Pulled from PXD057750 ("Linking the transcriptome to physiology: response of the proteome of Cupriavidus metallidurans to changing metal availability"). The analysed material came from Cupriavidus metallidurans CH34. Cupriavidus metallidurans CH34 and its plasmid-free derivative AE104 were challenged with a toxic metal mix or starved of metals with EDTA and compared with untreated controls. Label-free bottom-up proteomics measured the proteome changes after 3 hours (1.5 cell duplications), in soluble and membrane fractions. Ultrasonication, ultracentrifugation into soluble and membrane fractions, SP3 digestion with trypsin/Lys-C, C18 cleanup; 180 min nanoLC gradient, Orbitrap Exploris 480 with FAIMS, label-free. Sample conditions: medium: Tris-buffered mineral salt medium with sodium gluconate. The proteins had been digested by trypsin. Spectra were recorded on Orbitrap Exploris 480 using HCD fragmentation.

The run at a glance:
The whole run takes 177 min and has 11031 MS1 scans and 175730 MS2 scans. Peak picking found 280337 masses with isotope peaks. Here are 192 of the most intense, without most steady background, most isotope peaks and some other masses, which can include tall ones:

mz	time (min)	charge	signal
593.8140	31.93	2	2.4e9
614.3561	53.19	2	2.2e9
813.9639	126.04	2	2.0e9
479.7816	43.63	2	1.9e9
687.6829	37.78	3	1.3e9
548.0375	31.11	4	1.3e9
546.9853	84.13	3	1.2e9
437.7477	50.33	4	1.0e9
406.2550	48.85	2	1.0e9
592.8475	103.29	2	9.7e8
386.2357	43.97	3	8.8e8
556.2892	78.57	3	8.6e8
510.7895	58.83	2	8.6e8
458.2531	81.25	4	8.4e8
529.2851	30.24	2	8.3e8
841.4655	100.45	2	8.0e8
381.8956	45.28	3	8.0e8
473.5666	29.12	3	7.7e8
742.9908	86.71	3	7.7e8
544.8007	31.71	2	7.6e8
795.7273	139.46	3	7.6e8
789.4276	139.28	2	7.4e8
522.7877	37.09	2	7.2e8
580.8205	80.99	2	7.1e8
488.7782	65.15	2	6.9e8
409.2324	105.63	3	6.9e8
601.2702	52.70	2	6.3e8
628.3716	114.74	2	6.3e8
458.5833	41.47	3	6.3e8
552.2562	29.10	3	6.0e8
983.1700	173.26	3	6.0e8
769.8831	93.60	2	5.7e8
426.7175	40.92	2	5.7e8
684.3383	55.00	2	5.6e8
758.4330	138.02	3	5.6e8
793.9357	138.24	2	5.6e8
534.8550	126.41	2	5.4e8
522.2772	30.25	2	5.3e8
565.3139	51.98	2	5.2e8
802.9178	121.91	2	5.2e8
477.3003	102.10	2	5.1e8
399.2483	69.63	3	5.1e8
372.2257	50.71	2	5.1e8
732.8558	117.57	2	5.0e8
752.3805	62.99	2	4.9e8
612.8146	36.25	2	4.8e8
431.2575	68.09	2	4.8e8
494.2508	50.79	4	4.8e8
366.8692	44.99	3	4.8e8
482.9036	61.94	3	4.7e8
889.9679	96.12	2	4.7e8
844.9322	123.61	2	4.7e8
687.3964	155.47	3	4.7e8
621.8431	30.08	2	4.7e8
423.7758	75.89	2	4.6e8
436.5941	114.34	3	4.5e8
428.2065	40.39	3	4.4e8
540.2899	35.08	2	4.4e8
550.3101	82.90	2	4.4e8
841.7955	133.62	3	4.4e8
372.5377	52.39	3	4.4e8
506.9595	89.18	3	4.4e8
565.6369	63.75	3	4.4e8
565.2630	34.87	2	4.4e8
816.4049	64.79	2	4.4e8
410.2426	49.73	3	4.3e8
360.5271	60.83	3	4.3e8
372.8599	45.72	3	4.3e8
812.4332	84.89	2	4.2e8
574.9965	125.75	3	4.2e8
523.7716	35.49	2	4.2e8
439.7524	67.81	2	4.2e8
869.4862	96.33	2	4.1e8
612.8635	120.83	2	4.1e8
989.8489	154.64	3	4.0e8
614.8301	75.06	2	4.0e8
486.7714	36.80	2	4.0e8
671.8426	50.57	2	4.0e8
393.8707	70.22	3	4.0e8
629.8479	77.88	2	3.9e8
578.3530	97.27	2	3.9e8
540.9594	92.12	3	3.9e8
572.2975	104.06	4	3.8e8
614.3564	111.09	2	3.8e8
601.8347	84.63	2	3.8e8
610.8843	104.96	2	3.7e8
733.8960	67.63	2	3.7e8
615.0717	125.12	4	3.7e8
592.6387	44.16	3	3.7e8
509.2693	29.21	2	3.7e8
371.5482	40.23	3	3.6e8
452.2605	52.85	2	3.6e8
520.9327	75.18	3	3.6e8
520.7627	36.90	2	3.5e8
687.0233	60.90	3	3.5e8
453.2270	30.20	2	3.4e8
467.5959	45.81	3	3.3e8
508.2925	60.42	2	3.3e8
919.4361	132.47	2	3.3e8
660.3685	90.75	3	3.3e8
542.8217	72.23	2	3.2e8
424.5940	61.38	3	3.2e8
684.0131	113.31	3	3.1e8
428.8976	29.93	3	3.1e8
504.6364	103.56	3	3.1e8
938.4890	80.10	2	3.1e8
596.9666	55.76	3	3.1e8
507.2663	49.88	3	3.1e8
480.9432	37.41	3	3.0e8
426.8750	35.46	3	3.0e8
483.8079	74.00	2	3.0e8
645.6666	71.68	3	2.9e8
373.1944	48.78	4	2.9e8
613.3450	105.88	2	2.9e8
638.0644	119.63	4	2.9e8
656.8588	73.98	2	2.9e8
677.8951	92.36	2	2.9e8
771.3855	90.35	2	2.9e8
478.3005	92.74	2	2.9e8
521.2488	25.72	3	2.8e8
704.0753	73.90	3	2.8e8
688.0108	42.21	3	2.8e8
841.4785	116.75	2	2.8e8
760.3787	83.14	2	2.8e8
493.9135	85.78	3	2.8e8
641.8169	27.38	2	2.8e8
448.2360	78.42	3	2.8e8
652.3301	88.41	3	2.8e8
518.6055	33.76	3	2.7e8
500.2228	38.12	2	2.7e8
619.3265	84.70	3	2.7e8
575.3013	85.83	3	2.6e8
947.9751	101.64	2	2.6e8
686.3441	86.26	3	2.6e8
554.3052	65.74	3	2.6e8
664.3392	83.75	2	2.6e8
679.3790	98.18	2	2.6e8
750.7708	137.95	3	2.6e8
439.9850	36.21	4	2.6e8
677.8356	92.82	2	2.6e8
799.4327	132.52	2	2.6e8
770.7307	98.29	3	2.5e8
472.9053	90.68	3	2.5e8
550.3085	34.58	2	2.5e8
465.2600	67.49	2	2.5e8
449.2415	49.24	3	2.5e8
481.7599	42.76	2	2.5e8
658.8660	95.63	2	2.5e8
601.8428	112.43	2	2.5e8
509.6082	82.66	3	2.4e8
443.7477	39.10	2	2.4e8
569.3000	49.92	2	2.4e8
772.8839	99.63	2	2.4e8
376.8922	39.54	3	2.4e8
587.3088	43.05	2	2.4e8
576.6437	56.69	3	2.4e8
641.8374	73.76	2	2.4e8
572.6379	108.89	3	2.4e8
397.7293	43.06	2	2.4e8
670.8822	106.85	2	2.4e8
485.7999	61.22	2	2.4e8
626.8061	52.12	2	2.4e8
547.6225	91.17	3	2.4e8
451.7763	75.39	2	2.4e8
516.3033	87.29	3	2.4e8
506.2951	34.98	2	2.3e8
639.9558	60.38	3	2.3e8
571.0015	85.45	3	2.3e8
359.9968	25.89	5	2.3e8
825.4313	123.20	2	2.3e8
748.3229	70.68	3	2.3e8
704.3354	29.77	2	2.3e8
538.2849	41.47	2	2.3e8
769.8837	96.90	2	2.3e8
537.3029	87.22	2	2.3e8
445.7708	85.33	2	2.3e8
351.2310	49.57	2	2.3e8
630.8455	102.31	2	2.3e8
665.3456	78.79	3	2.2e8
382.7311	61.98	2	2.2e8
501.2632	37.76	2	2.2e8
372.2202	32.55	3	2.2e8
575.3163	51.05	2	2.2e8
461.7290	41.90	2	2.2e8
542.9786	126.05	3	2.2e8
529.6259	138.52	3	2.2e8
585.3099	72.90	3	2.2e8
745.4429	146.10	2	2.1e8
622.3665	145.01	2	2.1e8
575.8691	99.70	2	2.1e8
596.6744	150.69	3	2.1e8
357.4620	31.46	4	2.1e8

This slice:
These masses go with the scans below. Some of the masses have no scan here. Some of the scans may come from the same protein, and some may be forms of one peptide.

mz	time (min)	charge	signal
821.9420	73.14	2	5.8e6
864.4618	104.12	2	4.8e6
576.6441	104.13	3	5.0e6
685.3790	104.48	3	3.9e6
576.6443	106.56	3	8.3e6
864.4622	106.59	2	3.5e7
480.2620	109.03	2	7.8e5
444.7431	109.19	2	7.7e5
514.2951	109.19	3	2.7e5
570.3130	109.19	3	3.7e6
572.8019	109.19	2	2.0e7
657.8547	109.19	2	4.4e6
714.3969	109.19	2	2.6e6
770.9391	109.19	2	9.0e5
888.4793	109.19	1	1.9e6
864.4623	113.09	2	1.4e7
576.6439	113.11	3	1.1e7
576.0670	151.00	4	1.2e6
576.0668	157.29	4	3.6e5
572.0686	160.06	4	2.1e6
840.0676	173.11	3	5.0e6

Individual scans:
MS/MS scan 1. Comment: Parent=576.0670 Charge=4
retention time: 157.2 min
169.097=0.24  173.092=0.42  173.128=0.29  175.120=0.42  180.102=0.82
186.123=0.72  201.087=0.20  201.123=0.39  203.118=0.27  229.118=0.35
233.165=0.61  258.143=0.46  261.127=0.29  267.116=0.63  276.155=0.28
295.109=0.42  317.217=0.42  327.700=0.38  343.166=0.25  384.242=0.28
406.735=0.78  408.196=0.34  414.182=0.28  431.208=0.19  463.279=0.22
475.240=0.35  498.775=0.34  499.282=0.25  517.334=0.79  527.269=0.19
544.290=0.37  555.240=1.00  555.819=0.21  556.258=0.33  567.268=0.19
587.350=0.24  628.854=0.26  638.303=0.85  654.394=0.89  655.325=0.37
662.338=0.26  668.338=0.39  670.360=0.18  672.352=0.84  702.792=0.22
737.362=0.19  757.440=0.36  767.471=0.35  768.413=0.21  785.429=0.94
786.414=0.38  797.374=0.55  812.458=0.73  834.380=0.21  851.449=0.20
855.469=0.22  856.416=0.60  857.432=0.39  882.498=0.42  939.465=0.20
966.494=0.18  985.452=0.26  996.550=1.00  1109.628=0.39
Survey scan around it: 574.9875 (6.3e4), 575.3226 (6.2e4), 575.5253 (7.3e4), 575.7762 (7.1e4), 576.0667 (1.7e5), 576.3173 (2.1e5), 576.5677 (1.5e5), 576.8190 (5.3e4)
Marked peaks: 317.217 is y3 +GLK; 517.334 is y5 +SL; 654.394 is y6 +H; 327.700 is y6(2+); 767.471 is y7 +I; 384.242 is y7(2+); 882.498 is y8 +D; 996.550 is y9 +N; 498.775 is y9(2+); 1109.628 is y10 +I; 628.854 is y11(2+) +F; 431.208 is b3 +NMK[+57.0215]; 544.290 is b4 +I; 672.352 is b6 +AG; 785.429 is b7 +L; 662.338 is b17(3+); 414.182 is b3-NH3; 527.269 is b4-NH3; 655.325 is b6-NH3; 768.413 is b7-NH3; 757.440 is a7; 258.143 is int. SLG; 408.196 is int. LM[+15.9949]F
Ranking:
1. NMK[+57.0215]IAGLLM[+15.9949]FINDIHSLGLK, 0.65
2. [+57.0215]-NMKIAGLLM[+15.9949]FINDIHSLGLK, 0.05
Positional isomers that this scan does not fully resolve.
From: ABC-type transporter, periplasmic component (Rmet_3518, Q1LHI6), if the peptide is right

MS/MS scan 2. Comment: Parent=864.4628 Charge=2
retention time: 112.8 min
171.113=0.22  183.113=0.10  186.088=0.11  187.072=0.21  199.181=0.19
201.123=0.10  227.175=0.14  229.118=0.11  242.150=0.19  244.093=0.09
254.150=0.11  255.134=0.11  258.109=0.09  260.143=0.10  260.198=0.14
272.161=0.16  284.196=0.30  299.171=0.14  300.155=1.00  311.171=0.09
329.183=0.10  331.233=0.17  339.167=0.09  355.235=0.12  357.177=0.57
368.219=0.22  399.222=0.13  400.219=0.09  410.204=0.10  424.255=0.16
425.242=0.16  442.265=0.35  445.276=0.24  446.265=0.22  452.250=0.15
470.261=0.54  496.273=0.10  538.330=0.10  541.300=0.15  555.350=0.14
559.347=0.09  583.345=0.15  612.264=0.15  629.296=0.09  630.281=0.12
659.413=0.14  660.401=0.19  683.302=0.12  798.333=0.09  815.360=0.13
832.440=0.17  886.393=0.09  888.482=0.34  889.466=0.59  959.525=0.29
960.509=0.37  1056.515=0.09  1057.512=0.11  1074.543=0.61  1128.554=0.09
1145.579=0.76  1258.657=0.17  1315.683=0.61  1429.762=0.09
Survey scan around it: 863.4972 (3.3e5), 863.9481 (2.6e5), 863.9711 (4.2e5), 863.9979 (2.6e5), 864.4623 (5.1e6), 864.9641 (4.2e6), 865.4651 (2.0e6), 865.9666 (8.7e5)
Marked peaks: 260.198 is y2 +IK; 331.233 is y3 +A; 446.265 is y4 +N[+0.9840]; 559.347 is y5 +I; 660.401 is y6 +T; 832.440 is y8 +GD; 889.466 is y9 +G; 960.509 is y10 +A; 1074.543 is y11 +N; 1145.579 is y12 +A; 1258.657 is y13 +L; 1315.683 is y14 +G; 187.072 is b2 +AD; 300.155 is b3 +I; 470.261 is b5 +LG; 583.345 is b6 +L; 1057.512 is y11-NH3; 1128.554 is y12-NH3; 452.250 is b5-H2O; 272.161 is a3; 442.265 is a5; 555.350 is a6; 171.113 is int. LG; 186.088 is int. AN; 199.181 is int. IL-CO; 201.123 is int. DI-CO; 227.175 is int. IL; 229.118 is int. DI; 242.150 is int. GLA; 284.196 is int. ILG; 299.171 is int. LAN; 355.235 is int. LGLA; 399.222 is int. DILG
Ranking:
1. ADILGLANAGGDTIN[+0.9840]AIK, 0.95
From: ABC-type transporter, periplasmic component (Rmet_3518, Q1LHI6)

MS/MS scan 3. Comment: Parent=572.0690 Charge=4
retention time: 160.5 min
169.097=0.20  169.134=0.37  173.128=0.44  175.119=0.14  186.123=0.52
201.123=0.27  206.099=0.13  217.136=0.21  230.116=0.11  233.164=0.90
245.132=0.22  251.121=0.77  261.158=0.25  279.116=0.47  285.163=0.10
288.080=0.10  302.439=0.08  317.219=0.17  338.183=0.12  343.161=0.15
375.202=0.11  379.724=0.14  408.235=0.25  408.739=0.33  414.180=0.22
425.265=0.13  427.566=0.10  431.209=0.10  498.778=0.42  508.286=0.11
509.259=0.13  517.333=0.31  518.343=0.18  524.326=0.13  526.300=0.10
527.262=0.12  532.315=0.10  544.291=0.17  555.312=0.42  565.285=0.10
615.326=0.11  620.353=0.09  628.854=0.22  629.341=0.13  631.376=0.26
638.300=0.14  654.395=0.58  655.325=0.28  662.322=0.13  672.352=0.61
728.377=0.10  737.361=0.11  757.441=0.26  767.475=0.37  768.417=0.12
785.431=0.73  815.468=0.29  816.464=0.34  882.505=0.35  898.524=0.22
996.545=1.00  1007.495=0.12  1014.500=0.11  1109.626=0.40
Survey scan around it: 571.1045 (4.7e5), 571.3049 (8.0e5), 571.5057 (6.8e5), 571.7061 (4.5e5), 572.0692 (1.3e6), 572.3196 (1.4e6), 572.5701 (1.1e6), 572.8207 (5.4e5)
Marked peaks: 317.219 is y3 +GLK; 517.333 is y5 +SL; 654.395 is y6 +H; 767.475 is y7 +I; 882.505 is y8 +D; 996.545 is y9 +N; 498.778 is y9(2+); 1109.626 is y10 +I; 555.312 is y10(2+); 628.854 is y11(2+) +F; 431.209 is b3 +NMK[+57.0215]; 544.291 is b4 +I; 615.326 is b5 +A; 672.352 is b6 +G; 785.431 is b7 +L; 898.524 is b8 +L; 414.180 is b3-NH3; 527.262 is b4-NH3; 655.325 is b6-NH3; 768.417 is b7-NH3; 757.441 is a7; 173.128 is int. SL-CO; 201.123 is int. SL; 217.136 is int. LM-CO; 233.164 is int. FI-CO; 245.132 is int. LM; 251.121 is int. MF-CO; 261.158 is int. FI; 279.116 is int. MF; 338.183 is int. IHS; 343.161 is int. IND; 375.202 is int. FIN
Ranking:
1. NMK[+57.0215]IAGLLMFINDIHSLGLK, 0.65
2. [+57.0215]-NMKIAGLLMFINDIHSLGLK, 0.05
Positional isomers that this scan does not fully resolve.
From: ABC-type transporter, periplasmic component (Rmet_3518, Q1LHI6), if the peptide is right

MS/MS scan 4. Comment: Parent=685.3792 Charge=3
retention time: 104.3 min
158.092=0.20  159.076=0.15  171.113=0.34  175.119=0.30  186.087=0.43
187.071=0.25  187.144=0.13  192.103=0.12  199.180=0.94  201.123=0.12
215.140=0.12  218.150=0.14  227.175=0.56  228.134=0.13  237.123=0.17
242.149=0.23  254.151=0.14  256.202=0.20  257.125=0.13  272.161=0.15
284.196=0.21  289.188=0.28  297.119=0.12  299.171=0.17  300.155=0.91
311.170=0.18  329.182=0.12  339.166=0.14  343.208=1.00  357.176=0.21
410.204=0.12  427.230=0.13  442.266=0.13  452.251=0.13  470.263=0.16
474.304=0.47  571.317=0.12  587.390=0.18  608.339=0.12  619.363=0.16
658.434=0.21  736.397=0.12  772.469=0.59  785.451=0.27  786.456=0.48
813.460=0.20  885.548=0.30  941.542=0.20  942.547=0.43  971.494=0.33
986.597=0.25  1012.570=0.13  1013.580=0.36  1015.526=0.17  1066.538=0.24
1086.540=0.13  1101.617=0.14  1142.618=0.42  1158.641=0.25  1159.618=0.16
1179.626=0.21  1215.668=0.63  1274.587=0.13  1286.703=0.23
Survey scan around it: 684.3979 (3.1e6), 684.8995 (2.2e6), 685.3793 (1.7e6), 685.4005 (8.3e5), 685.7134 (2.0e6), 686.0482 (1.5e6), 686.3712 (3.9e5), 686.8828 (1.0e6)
Against scan 2, the neutral mass is about 326.20 Da heavier. Shared peaks include that scan's b2, b3 and b5. Shifted by that mass: scan 2's y4 to 772.469 (y7 here), y5 to 885.548 (y8 here), y6 to 986.597 (y9 here), y8 to 1158.641 (y11 here), y9 to 1215.668 (y12 here).
Marked peaks: 218.150 is y2 +AK; 289.188 is y3 +A; 474.304 is y4 +K[+57.0215]; 587.390 is y5 +I; 658.434 is y6 +A; 772.469 is y7 +N; 885.548 is y8 +I; 986.597 is y9 +T; 1101.617 is y10 +D; 1158.641 is y11 +G; 1215.668 is y12 +G; 608.339 is y12(2+); 1286.703 is y13 +A; 736.397 is y15(2+) +AN; 187.071 is b2 +AD; 300.155 is b3 +I; 470.263 is b5 +LG; 201.123 is y2-NH3; 571.317 is y11-NH3(2+); 452.251 is b5-H2O; 159.076 is a2; 272.161 is a3; 442.266 is a5; 186.087 is int. AGG; 242.149 is int. GLA; 257.125 is int. ANA; 284.196 is int. ILG; 299.171 is int. LAN; 311.170 is int. TIN-H2O; 329.182 is int. TIN
Ranking:
1. ADILGLANAGGDTINAIK[+57.0215]AAK, 0.90
From: ABC-type transporter, periplasmic component (Rmet_3518, Q1LHI6)

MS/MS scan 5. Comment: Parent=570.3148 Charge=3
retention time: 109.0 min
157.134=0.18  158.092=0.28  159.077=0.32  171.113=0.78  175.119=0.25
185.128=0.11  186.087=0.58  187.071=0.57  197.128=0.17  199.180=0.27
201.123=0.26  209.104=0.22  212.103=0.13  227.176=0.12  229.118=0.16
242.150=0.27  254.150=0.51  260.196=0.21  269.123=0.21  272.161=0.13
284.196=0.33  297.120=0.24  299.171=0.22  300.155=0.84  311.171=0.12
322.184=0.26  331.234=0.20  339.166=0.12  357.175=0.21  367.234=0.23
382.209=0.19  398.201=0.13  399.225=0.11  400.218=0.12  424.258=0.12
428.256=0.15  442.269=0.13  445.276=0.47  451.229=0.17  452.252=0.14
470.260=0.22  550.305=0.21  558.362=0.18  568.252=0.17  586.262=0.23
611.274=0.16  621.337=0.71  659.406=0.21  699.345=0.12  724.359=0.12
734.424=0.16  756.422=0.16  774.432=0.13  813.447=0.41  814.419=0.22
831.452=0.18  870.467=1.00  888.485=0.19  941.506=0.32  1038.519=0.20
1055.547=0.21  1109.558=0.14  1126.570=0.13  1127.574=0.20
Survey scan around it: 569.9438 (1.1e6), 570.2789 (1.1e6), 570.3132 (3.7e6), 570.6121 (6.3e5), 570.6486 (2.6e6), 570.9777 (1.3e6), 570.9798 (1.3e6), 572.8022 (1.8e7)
Marked peaks: -
Ranking: no reliable match

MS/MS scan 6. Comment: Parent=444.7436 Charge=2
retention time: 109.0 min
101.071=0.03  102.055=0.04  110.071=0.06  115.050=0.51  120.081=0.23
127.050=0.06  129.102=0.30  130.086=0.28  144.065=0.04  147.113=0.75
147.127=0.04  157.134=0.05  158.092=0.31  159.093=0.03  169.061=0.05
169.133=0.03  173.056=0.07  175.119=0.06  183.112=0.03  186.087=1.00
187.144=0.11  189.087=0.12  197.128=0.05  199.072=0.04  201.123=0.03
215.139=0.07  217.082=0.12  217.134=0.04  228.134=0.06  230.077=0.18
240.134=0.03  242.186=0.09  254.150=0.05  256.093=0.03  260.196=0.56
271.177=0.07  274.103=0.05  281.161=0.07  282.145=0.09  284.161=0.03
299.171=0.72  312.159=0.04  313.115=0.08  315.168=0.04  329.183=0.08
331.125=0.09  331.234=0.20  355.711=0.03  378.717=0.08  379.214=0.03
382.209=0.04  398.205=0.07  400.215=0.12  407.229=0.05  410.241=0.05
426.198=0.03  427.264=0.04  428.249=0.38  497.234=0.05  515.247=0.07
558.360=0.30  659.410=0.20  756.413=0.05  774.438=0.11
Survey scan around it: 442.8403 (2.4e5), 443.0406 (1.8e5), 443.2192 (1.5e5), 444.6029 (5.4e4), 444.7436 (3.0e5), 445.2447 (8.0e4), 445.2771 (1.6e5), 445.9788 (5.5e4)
Marked peaks: 147.113 is y1 +K; 260.196 is y2 +I; 331.234 is y3 +A; 558.360 is y5 +IN; 659.410 is y6 +T; 774.438 is y7 +D; 115.050 is b2 +GG; 230.077 is b3 +D; 331.125 is b4 +T; 129.102 is y1-H2O; 130.086 is y1-NH3; 242.186 is y2-H2O; 427.264 is y4-H2O; 428.249 is y4-NH3; 378.717 is y7-H2O(2+); 407.229 is y8-H2O(2+); 313.115 is b4-H2O; 426.198 is b5-H2O; 158.092 is int. NA-CO; 173.056 is int. GD; 186.087 is int. NA; 187.144 is int. TI-CO; 189.087 is int. DT-CO; 197.128 is int. TI-H2O; 199.072 is int. DT-H2O; 215.139 is int. TI; 217.082 is int. DT; 228.134 is int. IN; 256.093 is int. GDT-H2O; 274.103 is int. GDT; 299.171 is int. INA; 329.183 is int. TIN
Ranking:
1. GGDTINAIK, 0.99
From: ABC-type transporter, periplasmic component (Rmet_3518, Q1LHI6)

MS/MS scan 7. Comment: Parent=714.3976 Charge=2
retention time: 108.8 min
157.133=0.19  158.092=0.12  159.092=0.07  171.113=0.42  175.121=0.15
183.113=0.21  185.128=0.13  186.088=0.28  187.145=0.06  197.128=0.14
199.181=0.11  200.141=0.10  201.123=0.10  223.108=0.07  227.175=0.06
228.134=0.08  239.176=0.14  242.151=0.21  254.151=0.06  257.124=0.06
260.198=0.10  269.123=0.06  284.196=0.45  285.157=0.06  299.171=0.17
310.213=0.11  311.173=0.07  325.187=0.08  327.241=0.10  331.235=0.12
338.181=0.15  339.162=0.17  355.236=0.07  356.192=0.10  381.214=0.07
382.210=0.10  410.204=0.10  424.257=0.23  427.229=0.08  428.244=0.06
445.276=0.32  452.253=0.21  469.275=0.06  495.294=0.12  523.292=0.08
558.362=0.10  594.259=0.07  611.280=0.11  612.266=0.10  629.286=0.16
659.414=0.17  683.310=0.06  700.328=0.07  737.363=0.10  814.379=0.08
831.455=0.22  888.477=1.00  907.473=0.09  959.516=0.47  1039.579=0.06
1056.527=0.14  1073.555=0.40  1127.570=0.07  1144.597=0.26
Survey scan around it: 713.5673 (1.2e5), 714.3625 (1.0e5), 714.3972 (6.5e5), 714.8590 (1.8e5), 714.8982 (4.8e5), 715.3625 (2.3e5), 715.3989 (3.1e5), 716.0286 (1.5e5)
Relative to scan 6, this peptide measures about 539.31 Da heavier. The two peak together, so the shorter may have broken off the longer in the ion source. The peaks in common include scan 6's y2, y3, y5 and y6.
Marked peaks: 260.198 is y2 +IK; 331.235 is y3 +A; 445.276 is y4 +N; 558.362 is y5 +I; 659.414 is y6 +T; 831.455 is y8 +GD; 888.477 is y9 +G; 959.516 is y10 +A; 1073.555 is y11 +N; 1144.597 is y12 +A; 171.113 is b2 +LG; 284.196 is b3 +L; 355.236 is b4 +A; 469.275 is b5 +N; 428.244 is y4-NH3; 1056.527 is y11-NH3; 1127.570 is y12-NH3; 452.253 is b5-NH3; 523.292 is b6-NH3; 327.241 is a4; 157.133 is int. LA-CO; 158.092 is int. AN-CO; 185.128 is int. LA; 186.088 is int. AN; 200.141 is int. IN-CO; 228.134 is int. IN; 242.151 is int. GLA; 257.124 is int. ANA; 299.171 is int. LAN; 356.192 is int. GLAN
Ranking:
1. LGLANAGGDTINAIK, 0.99
From: ABC-type transporter, periplasmic component (Rmet_3518, Q1LHI6)

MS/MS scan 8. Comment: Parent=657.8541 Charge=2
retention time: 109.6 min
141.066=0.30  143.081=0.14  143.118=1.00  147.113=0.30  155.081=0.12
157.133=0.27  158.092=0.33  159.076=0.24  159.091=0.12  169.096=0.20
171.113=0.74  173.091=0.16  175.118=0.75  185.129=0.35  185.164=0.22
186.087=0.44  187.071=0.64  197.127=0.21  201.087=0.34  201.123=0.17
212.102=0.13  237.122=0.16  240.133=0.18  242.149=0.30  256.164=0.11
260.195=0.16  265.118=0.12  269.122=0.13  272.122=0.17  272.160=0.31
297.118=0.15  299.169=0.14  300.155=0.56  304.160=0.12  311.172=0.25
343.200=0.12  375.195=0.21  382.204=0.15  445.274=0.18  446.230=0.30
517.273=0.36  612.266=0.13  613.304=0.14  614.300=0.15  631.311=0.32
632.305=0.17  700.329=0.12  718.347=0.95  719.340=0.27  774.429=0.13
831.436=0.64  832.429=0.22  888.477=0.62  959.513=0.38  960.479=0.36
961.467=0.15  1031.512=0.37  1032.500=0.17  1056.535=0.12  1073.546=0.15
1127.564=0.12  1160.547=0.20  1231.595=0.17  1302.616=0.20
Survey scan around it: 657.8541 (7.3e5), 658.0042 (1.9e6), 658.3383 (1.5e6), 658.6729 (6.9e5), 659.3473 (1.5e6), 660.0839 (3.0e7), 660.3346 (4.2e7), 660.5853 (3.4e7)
Relative to scan 7, this peptide measures about 113.09 Da lighter. The two peak together, so the shorter may have broken off the longer in the ion source. The peaks in common include that scan's y2, y4, y9, y10 and y11. Moved by the same mass: scan 7's b3 to 171.113 (b2 here), b4 to 242.149 (b3 here).
Marked peaks: 147.113 is y1 +K; 260.195 is y2 +I; 445.274 is y4 +NA; 774.429 is y7 +DTI; 888.477 is y9 +GG; 959.513 is y10 +A; 1073.546 is y11 +N; 171.113 is b2 +GL; 242.149 is b3 +A; 1056.535 is y11-NH3; 1127.564 is y12-NH3; 143.118 is a2; 186.087 is int. AGG; 299.169 is int. LAN
Ranking:
1. GLANAGGDTINAIK, 0.99
From: ABC-type transporter, periplasmic component (Rmet_3518, Q1LHI6)

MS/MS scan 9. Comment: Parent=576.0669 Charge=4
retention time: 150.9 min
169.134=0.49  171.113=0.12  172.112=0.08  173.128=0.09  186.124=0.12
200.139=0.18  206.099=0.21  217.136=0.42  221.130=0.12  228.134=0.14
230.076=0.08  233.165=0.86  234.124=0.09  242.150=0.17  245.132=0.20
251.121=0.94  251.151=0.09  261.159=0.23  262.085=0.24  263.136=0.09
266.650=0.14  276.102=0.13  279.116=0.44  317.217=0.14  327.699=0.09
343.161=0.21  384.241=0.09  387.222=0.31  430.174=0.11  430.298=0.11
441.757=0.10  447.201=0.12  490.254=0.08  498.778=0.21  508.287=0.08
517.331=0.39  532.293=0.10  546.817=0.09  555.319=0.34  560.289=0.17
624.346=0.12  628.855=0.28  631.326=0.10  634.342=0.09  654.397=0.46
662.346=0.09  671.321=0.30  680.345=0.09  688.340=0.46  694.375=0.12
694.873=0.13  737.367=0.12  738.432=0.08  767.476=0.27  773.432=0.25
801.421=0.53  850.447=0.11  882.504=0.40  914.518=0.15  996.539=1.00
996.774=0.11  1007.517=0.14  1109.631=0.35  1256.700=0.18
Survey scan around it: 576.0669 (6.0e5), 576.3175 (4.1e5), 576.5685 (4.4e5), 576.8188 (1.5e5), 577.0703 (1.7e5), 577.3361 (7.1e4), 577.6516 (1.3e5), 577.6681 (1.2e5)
Marked peaks: 317.217 is y3 +GLK; 430.298 is y4 +L; 517.331 is y5 +S; 654.397 is y6 +H; 327.699 is y6(2+); 767.476 is y7 +I; 384.241 is y7(2+); 882.504 is y8 +D; 441.757 is y8(2+); 996.539 is y9 +N; 498.778 is y9(2+); 1109.631 is y10 +I; 555.319 is y10(2+); 1256.700 is y11 +F; 628.855 is y11(2+); 694.375 is y12(2+) +M; 262.085 is b2 +NM[+15.9949]; 447.201 is b3 +K[+57.0215]; 560.289 is b4 +I; 631.326 is b5 +A; 688.340 is b6 +G; 801.421 is b7 +L; 914.518 is b8 +L; 662.346 is b17(3+); 430.174 is b3-NH3; 624.346 is b6-CH4SO; 671.321 is b6-NH3; 532.293 is a4; 773.432 is a7; 171.113 is int. GL; 200.139 is int. IN-CO; 217.136 is int. LM-CO; 228.134 is int. IN; 230.076 is int. ND; 233.165 is int. FI-CO; 242.150 is int. IAG; 245.132 is int. LM; 251.121 is int. MF-CO; 251.151 is int. IH; 261.159 is int. FI; 279.116 is int. MF; 343.161 is int. IND; 694.873 is y12(2+) 13C
Ranking:
1. NM[+15.9949]K[+57.0215]IAGLLMFINDIHSLGLK, 0.70
From: ABC-type transporter, periplasmic component (Rmet_3518, Q1LHI6), if the peptide is right

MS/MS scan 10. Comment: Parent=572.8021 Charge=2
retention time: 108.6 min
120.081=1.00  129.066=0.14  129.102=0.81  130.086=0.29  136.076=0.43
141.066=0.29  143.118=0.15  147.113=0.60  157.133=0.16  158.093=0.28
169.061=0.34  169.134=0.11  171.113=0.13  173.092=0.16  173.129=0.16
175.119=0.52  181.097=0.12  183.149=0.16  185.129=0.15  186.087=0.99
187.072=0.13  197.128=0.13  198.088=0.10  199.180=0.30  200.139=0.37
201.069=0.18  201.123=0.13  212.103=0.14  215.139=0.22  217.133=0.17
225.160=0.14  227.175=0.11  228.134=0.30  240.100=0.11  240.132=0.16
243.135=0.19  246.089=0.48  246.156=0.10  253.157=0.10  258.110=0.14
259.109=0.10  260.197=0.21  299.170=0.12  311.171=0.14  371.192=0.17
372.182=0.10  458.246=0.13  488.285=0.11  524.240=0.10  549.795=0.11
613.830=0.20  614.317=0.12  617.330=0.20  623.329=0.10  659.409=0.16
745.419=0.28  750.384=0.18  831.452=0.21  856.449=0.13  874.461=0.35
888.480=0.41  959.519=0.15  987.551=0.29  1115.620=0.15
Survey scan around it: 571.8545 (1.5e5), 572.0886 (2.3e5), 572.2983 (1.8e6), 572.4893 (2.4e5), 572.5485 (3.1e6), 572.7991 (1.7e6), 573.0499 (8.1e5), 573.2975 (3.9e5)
Against scan 8, the neutral mass is about 170.10 Da lighter. The two peak together, so the shorter may have broken off the longer in the ion source. Shared peaks include that scan's y1, y2, y9 and y10.
Marked peaks: 147.113 is y1 +K; 260.197 is y2 +I; 659.409 is y6; 831.452 is y8 +GD; 888.480 is y9 +G; 959.519 is y10 +A; 186.087 is b2 +AN; 129.102 is y1-H2O; 130.086 is y1-NH3; 169.061 is b2-NH3; 240.100 is b3-NH3; 158.093 is a2; 299.170 is int. INA
Ranking:
1. ANAGGDTINAIK, 0.99
From: ABC-type transporter, periplasmic component (Rmet_3518, Q1LHI6)

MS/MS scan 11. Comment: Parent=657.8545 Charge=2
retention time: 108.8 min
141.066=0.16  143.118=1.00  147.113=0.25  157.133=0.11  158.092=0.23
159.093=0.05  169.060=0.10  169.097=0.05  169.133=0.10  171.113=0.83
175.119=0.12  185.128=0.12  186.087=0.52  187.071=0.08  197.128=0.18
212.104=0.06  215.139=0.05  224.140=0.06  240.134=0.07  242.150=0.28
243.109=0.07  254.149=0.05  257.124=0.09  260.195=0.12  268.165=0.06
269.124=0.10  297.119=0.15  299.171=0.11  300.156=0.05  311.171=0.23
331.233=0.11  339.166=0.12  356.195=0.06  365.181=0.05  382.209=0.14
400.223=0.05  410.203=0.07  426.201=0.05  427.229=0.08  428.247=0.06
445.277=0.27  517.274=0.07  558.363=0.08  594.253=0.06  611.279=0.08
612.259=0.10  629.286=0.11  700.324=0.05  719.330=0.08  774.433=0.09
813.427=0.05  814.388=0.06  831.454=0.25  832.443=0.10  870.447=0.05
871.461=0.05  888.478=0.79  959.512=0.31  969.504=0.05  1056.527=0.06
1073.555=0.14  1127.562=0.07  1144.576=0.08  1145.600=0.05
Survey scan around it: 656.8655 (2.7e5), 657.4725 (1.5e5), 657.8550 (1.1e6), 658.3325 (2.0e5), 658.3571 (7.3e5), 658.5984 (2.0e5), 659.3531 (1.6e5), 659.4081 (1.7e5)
Same precursor as scan 8. Shared peaks include scan 8's b3, y1, y2, y4, y7, y9, y10 and y11.
Marked peaks: 147.113 is y1 +K; 260.195 is y2 +I; 331.233 is y3 +A; 445.277 is y4 +N; 558.363 is y5 +I; 774.433 is y7 +DT; 831.454 is y8 +G; 888.478 is y9 +G; 959.512 is y10 +A; 1073.555 is y11 +N; 171.113 is b2 +GL; 242.150 is b3 +A; 356.195 is b4 +N; 427.229 is b5 +A; 428.247 is y4-NH3; 871.461 is y9-NH3; 1056.527 is y11-NH3; 1127.562 is y12-NH3; 224.140 is b3-H2O; 339.166 is b4-NH3; 410.203 is b5-NH3; 143.118 is a2; 157.133 is int. LA-CO; 158.092 is int. AN-CO; 185.128 is int. LA; 186.087 is int. AN; 197.128 is int. TI-H2O; 215.139 is int. TI; 243.109 is int. NAG; 257.124 is int. ANA; 299.171 is int. LAN
Ranking:
1. GLANAGGDTINAIK, 0.99
From: ABC-type transporter, periplasmic component (Rmet_3518, Q1LHI6)

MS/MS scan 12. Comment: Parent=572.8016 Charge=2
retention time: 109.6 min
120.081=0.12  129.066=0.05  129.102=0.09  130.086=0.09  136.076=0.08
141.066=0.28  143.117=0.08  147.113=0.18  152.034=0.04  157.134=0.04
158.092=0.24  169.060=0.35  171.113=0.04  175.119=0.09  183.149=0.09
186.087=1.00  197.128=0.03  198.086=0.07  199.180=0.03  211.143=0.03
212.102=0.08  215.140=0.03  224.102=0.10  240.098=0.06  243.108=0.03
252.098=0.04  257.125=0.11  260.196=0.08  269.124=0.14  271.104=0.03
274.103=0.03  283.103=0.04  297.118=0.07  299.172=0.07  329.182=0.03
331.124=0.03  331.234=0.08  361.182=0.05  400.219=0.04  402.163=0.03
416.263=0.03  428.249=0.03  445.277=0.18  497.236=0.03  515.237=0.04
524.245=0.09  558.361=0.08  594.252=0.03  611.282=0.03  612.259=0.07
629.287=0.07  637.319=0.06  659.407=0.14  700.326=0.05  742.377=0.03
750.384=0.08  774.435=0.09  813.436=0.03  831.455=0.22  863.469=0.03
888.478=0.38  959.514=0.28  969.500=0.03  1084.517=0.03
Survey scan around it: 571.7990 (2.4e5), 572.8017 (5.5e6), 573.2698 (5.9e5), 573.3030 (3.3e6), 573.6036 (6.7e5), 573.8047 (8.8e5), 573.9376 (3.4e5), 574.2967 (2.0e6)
Same precursor as scan 10. Recurring here: scan 10's b2, y1, y2, y6, y8, y9 and y10.
Marked peaks: 147.113 is y1 +K; 260.196 is y2 +I; 331.234 is y3 +A; 445.277 is y4 +N; 558.361 is y5 +I; 659.407 is y6 +T; 774.435 is y7 +D; 831.455 is y8 +G; 888.478 is y9 +G; 959.514 is y10 +A; 186.087 is b2 +AN; 257.125 is b3 +A; 700.326 is b8; 129.102 is y1-H2O; 130.086 is y1-NH3; 428.249 is y4-NH3; 169.060 is b2-NH3; 240.098 is b3-NH3; 297.118 is b4-NH3; 158.092 is a2; 129.066 is int. AG; 197.128 is int. TI-H2O; 215.140 is int. TI; 243.108 is int. NAG; 274.103 is int. GDT; 299.172 is int. INA; 329.182 is int. TIN; 331.124 is int. GGDT; 400.219 is int. TINA
Ranking:
1. ANAGGDTINAIK, 0.99
From: ABC-type transporter, periplasmic component (Rmet_3518, Q1LHI6)

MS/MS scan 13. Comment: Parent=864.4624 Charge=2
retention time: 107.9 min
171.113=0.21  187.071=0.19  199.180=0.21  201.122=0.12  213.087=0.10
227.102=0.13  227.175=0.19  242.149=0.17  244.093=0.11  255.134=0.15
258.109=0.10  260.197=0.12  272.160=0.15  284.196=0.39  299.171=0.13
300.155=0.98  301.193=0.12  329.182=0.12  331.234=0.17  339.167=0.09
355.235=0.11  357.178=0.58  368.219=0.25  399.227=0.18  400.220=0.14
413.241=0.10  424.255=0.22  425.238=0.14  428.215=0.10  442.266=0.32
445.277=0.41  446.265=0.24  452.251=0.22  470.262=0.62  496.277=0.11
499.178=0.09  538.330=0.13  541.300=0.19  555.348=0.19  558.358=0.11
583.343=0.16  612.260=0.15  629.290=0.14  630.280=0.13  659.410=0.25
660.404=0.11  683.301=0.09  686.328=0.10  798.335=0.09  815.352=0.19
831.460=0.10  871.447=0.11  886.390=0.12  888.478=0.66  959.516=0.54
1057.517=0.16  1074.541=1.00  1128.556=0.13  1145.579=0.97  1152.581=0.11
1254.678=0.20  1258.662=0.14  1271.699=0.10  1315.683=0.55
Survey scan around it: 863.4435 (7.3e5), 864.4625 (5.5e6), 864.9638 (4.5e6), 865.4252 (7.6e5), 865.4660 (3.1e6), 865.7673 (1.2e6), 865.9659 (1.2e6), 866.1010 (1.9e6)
Same precursor as scan 2, but 5 min earlier. A modification may sit on another residue here, which would move the fragments between the two sites. The peaks in common include that scan's b5, b6, y2, y3, y11, y12, y13 and y14.
Marked peaks: 260.197 is y2 +IK; 331.234 is y3 +A; 445.277 is y4 +N; 558.358 is y5 +I; 659.410 is y6 +T; 831.460 is y8 +GD; 888.478 is y9 +G; 959.516 is y10 +A; 1074.541 is y11 +N[+0.9840]; 1145.579 is y12 +A; 1258.662 is y13 +L; 1315.683 is y14 +G; 187.071 is b2 +AD; 300.155 is b3 +I; 413.241 is b4 +L; 470.262 is b5 +G; 583.343 is b6 +L; 871.447 is y9-NH3; 1057.517 is y11-NH3; 1128.556 is y12-NH3; 452.251 is b5-H2O; 272.160 is a3; 442.266 is a5; 555.348 is a6; 171.113 is int. LG; 199.180 is int. IL-CO; 227.175 is int. IL; 242.149 is int. GLA; 244.093 is int. N[+0.9840]AG; 258.109 is int. AN[+0.9840]A; 284.196 is int. ILG; 299.171 is int. INA; 329.182 is int. TIN; 355.235 is int. LGLA; 357.178 is int. GLAN[+0.9840]; 400.220 is int. TINA
Ranking:
1. ADILGLAN[+0.9840]AGGDTINAIK, 0.99
From: ABC-type transporter, periplasmic component (Rmet_3518, Q1LHI6)

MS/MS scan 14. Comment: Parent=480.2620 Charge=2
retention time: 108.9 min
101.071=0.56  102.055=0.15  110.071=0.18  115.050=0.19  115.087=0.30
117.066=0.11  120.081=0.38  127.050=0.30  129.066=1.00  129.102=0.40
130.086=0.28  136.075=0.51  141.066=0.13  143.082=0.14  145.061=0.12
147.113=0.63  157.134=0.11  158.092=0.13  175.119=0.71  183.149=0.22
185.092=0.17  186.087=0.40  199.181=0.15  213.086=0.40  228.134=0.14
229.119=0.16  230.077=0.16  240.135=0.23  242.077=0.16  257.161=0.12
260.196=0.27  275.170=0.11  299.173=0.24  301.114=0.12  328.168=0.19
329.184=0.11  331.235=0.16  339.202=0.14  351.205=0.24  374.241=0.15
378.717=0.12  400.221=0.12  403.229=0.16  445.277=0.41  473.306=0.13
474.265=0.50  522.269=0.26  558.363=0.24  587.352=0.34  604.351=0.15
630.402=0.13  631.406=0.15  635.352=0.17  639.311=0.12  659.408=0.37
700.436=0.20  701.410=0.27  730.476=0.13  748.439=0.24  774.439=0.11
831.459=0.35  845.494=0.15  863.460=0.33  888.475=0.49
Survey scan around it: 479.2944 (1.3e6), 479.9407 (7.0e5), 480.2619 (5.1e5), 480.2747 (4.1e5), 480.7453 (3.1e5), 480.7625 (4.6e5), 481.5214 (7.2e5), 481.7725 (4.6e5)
Relative to scan 6, the neutral mass is about 71.04 Da heavier. Shared peaks include scan 6's y1, y2, y3, y5, y6 and y7. Moved by the same mass: scan 6's b2 to 186.087 (b3 here), b3 to 301.114 (b4 here).
Marked peaks: 147.113 is y1 +K; 260.196 is y2 +I; 331.235 is y3 +A; 445.277 is y4 +N; 558.363 is y5 +I; 659.408 is y6 +T; 774.439 is y7 +D; 831.459 is y8 +G; 888.475 is y9 +G; 129.066 is b2 +AG; 186.087 is b3 +G; 301.114 is b4 +D; 129.102 is y1-H2O; 130.086 is y1-NH3; 378.717 is y7-H2O(2+); 101.071 is a2; 158.092 is a3; 230.077 is int. GGD; 299.173 is int. INA; 329.184 is int. TIN; 400.221 is int. TINA
Ranking:
1. AGGDTINAIK, 0.99
From: ABC-type transporter, periplasmic component (Rmet_3518, Q1LHI6)

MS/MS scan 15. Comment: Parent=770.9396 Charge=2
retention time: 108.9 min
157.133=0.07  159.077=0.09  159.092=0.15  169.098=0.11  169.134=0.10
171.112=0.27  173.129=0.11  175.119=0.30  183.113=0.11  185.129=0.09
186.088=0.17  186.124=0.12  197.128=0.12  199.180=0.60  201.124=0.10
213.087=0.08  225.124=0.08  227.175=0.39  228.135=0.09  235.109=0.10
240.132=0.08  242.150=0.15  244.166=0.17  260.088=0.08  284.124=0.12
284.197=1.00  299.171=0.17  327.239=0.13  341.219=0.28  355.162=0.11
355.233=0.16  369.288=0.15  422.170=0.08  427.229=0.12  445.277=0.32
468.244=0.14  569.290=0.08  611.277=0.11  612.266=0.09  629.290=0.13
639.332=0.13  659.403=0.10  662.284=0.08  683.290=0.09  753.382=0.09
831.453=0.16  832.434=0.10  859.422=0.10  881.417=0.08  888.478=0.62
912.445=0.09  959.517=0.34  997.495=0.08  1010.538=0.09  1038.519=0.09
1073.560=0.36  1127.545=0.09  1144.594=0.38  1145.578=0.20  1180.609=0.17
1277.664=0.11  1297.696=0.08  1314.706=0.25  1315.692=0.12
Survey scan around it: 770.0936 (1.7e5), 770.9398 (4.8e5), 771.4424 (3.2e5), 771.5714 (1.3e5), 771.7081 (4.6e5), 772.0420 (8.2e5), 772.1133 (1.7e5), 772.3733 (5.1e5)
Compared with scan 7, this peptide measures about 113.08 Da heavier. The two peak together, so the shorter may have broken off the longer in the ion source. Recurring here: that scan's y4, y6, y8, y9, y10, y11 and y12. Moved by the same mass: scan 7's b2 to 284.197 (b3 here).
Marked peaks: 445.277 is y4; 659.403 is y6 +TI; 831.453 is y8 +GD; 888.478 is y9 +G; 959.517 is y10 +A; 1073.560 is y11 +N; 1144.594 is y12 +A; 1314.706 is y14 +GL; 227.175 is b2 +IL; 284.197 is b3 +G; 199.180 is a2; 157.133 is int. LA-CO; 171.112 is int. LG; 185.129 is int. LA; 186.088 is int. AN; 228.135 is int. IN; 242.150 is int. GLA; 299.171 is int. LAN; 355.233 is int. LGLA
Ranking:
1. ILGLANAGGDTINAIK, 0.99
From: ABC-type transporter, periplasmic component (Rmet_3518, Q1LHI6)

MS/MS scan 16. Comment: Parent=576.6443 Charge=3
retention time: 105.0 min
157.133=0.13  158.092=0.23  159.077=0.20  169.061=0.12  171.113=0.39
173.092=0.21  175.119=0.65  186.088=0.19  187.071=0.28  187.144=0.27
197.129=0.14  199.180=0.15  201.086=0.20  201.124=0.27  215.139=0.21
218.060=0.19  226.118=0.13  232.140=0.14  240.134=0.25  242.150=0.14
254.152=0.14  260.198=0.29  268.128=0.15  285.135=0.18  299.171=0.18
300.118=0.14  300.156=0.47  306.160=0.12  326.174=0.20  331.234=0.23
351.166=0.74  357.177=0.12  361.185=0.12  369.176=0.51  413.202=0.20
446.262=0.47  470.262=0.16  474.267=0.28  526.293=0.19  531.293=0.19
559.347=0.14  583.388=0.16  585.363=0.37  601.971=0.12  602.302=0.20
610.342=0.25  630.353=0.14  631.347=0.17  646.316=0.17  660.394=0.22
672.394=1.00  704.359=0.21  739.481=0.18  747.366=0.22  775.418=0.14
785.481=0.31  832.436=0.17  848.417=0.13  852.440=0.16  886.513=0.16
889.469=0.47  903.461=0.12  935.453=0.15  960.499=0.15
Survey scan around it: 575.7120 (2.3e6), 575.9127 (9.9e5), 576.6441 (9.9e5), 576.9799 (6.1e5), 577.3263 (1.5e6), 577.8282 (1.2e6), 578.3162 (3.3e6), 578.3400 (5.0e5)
The same neutral mass as scan 2, at another charge, but 8 min earlier. The peaks in common include scan 2's y2, y3, y4, y5, y6, y8, y9 and y10.
Marked peaks: 260.198 is y2 +IK; 331.234 is y3 +A; 446.262 is y4 +N[+0.9840]; 559.347 is y5 +I; 660.394 is y6 +T; 775.418 is y7 +D; 832.436 is y8 +G; 889.469 is y9 +G; 960.499 is y10 +A; 187.071 is b2 +AD; 300.156 is b3 +I; 470.262 is b5 +LG; 169.061 is b2-H2O; 159.077 is a2; 186.088 is int. AGG; 242.150 is int. GLA; 299.171 is int. LAN
Ranking:
1. ADILGLANAGGDTIN[+0.9840]AIK, 0.99
From: ABC-type transporter, periplasmic component (Rmet_3518, Q1LHI6)

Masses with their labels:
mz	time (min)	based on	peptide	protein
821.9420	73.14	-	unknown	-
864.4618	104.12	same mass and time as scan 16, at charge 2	ADILGLANAGGDTIN[+0.9840]AIK	ABC-type transporter, periplasmic component (Q1LHI6)
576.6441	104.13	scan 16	ADILGLANAGGDTIN[+0.9840]AIK	ABC-type transporter, periplasmic component (Q1LHI6)
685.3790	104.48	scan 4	ADILGLANAGGDTINAIK[+57.0215]AAK	ABC-type transporter, periplasmic component (Q1LHI6)
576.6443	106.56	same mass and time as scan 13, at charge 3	ADILGLAN[+0.9840]AGGDTINAIK	ABC-type transporter, periplasmic component (Q1LHI6)
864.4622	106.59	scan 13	ADILGLAN[+0.9840]AGGDTINAIK	ABC-type transporter, periplasmic component (Q1LHI6)
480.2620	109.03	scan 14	AGGDTINAIK	ABC-type transporter, periplasmic component (Q1LHI6)
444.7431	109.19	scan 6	GGDTINAIK	ABC-type transporter, periplasmic component (Q1LHI6)
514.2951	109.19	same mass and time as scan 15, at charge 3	ILGLANAGGDTINAIK	ABC-type transporter, periplasmic component (Q1LHI6)
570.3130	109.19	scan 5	unknown	-
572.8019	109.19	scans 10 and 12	ANAGGDTINAIK	ABC-type transporter, periplasmic component (Q1LHI6)
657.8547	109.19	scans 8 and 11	GLANAGGDTINAIK	ABC-type transporter, periplasmic component (Q1LHI6)
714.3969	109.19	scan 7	LGLANAGGDTINAIK	ABC-type transporter, periplasmic component (Q1LHI6)
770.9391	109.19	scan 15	ILGLANAGGDTINAIK	ABC-type transporter, periplasmic component (Q1LHI6)
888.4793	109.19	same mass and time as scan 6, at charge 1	GGDTINAIK	ABC-type transporter, periplasmic component (Q1LHI6)
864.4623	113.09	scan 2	ADILGLANAGGDTIN[+0.9840]AIK	ABC-type transporter, periplasmic component (Q1LHI6)
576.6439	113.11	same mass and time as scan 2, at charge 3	ADILGLANAGGDTIN[+0.9840]AIK	ABC-type transporter, periplasmic component (Q1LHI6)
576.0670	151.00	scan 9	NM[+15.9949]K[+57.0215]IAGLLMFINDIHSLGLK (uncertain)	ABC-type transporter, periplasmic component (Q1LHI6), if the peptide is right
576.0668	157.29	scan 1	NMK[+57.0215]IAGLLM[+15.9949]FINDIHSLGLK (uncertain)	ABC-type transporter, periplasmic component (Q1LHI6), if the peptide is right
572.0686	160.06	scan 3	NMK[+57.0215]IAGLLMFINDIHSLGLK (uncertain)	ABC-type transporter, periplasmic component (Q1LHI6), if the peptide is right
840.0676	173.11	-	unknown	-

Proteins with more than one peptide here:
- Scans 2, 4, 6, 7, 8, 10, 11, 12, 13, 14, 15 and 16: 8 peptides of ABC-type transporter, periplasmic component (Rmet_3518, Q1LHI6). These scans cover residues 222-242 of its 402 residues. Scans 1, 3 and 9 may belong here too.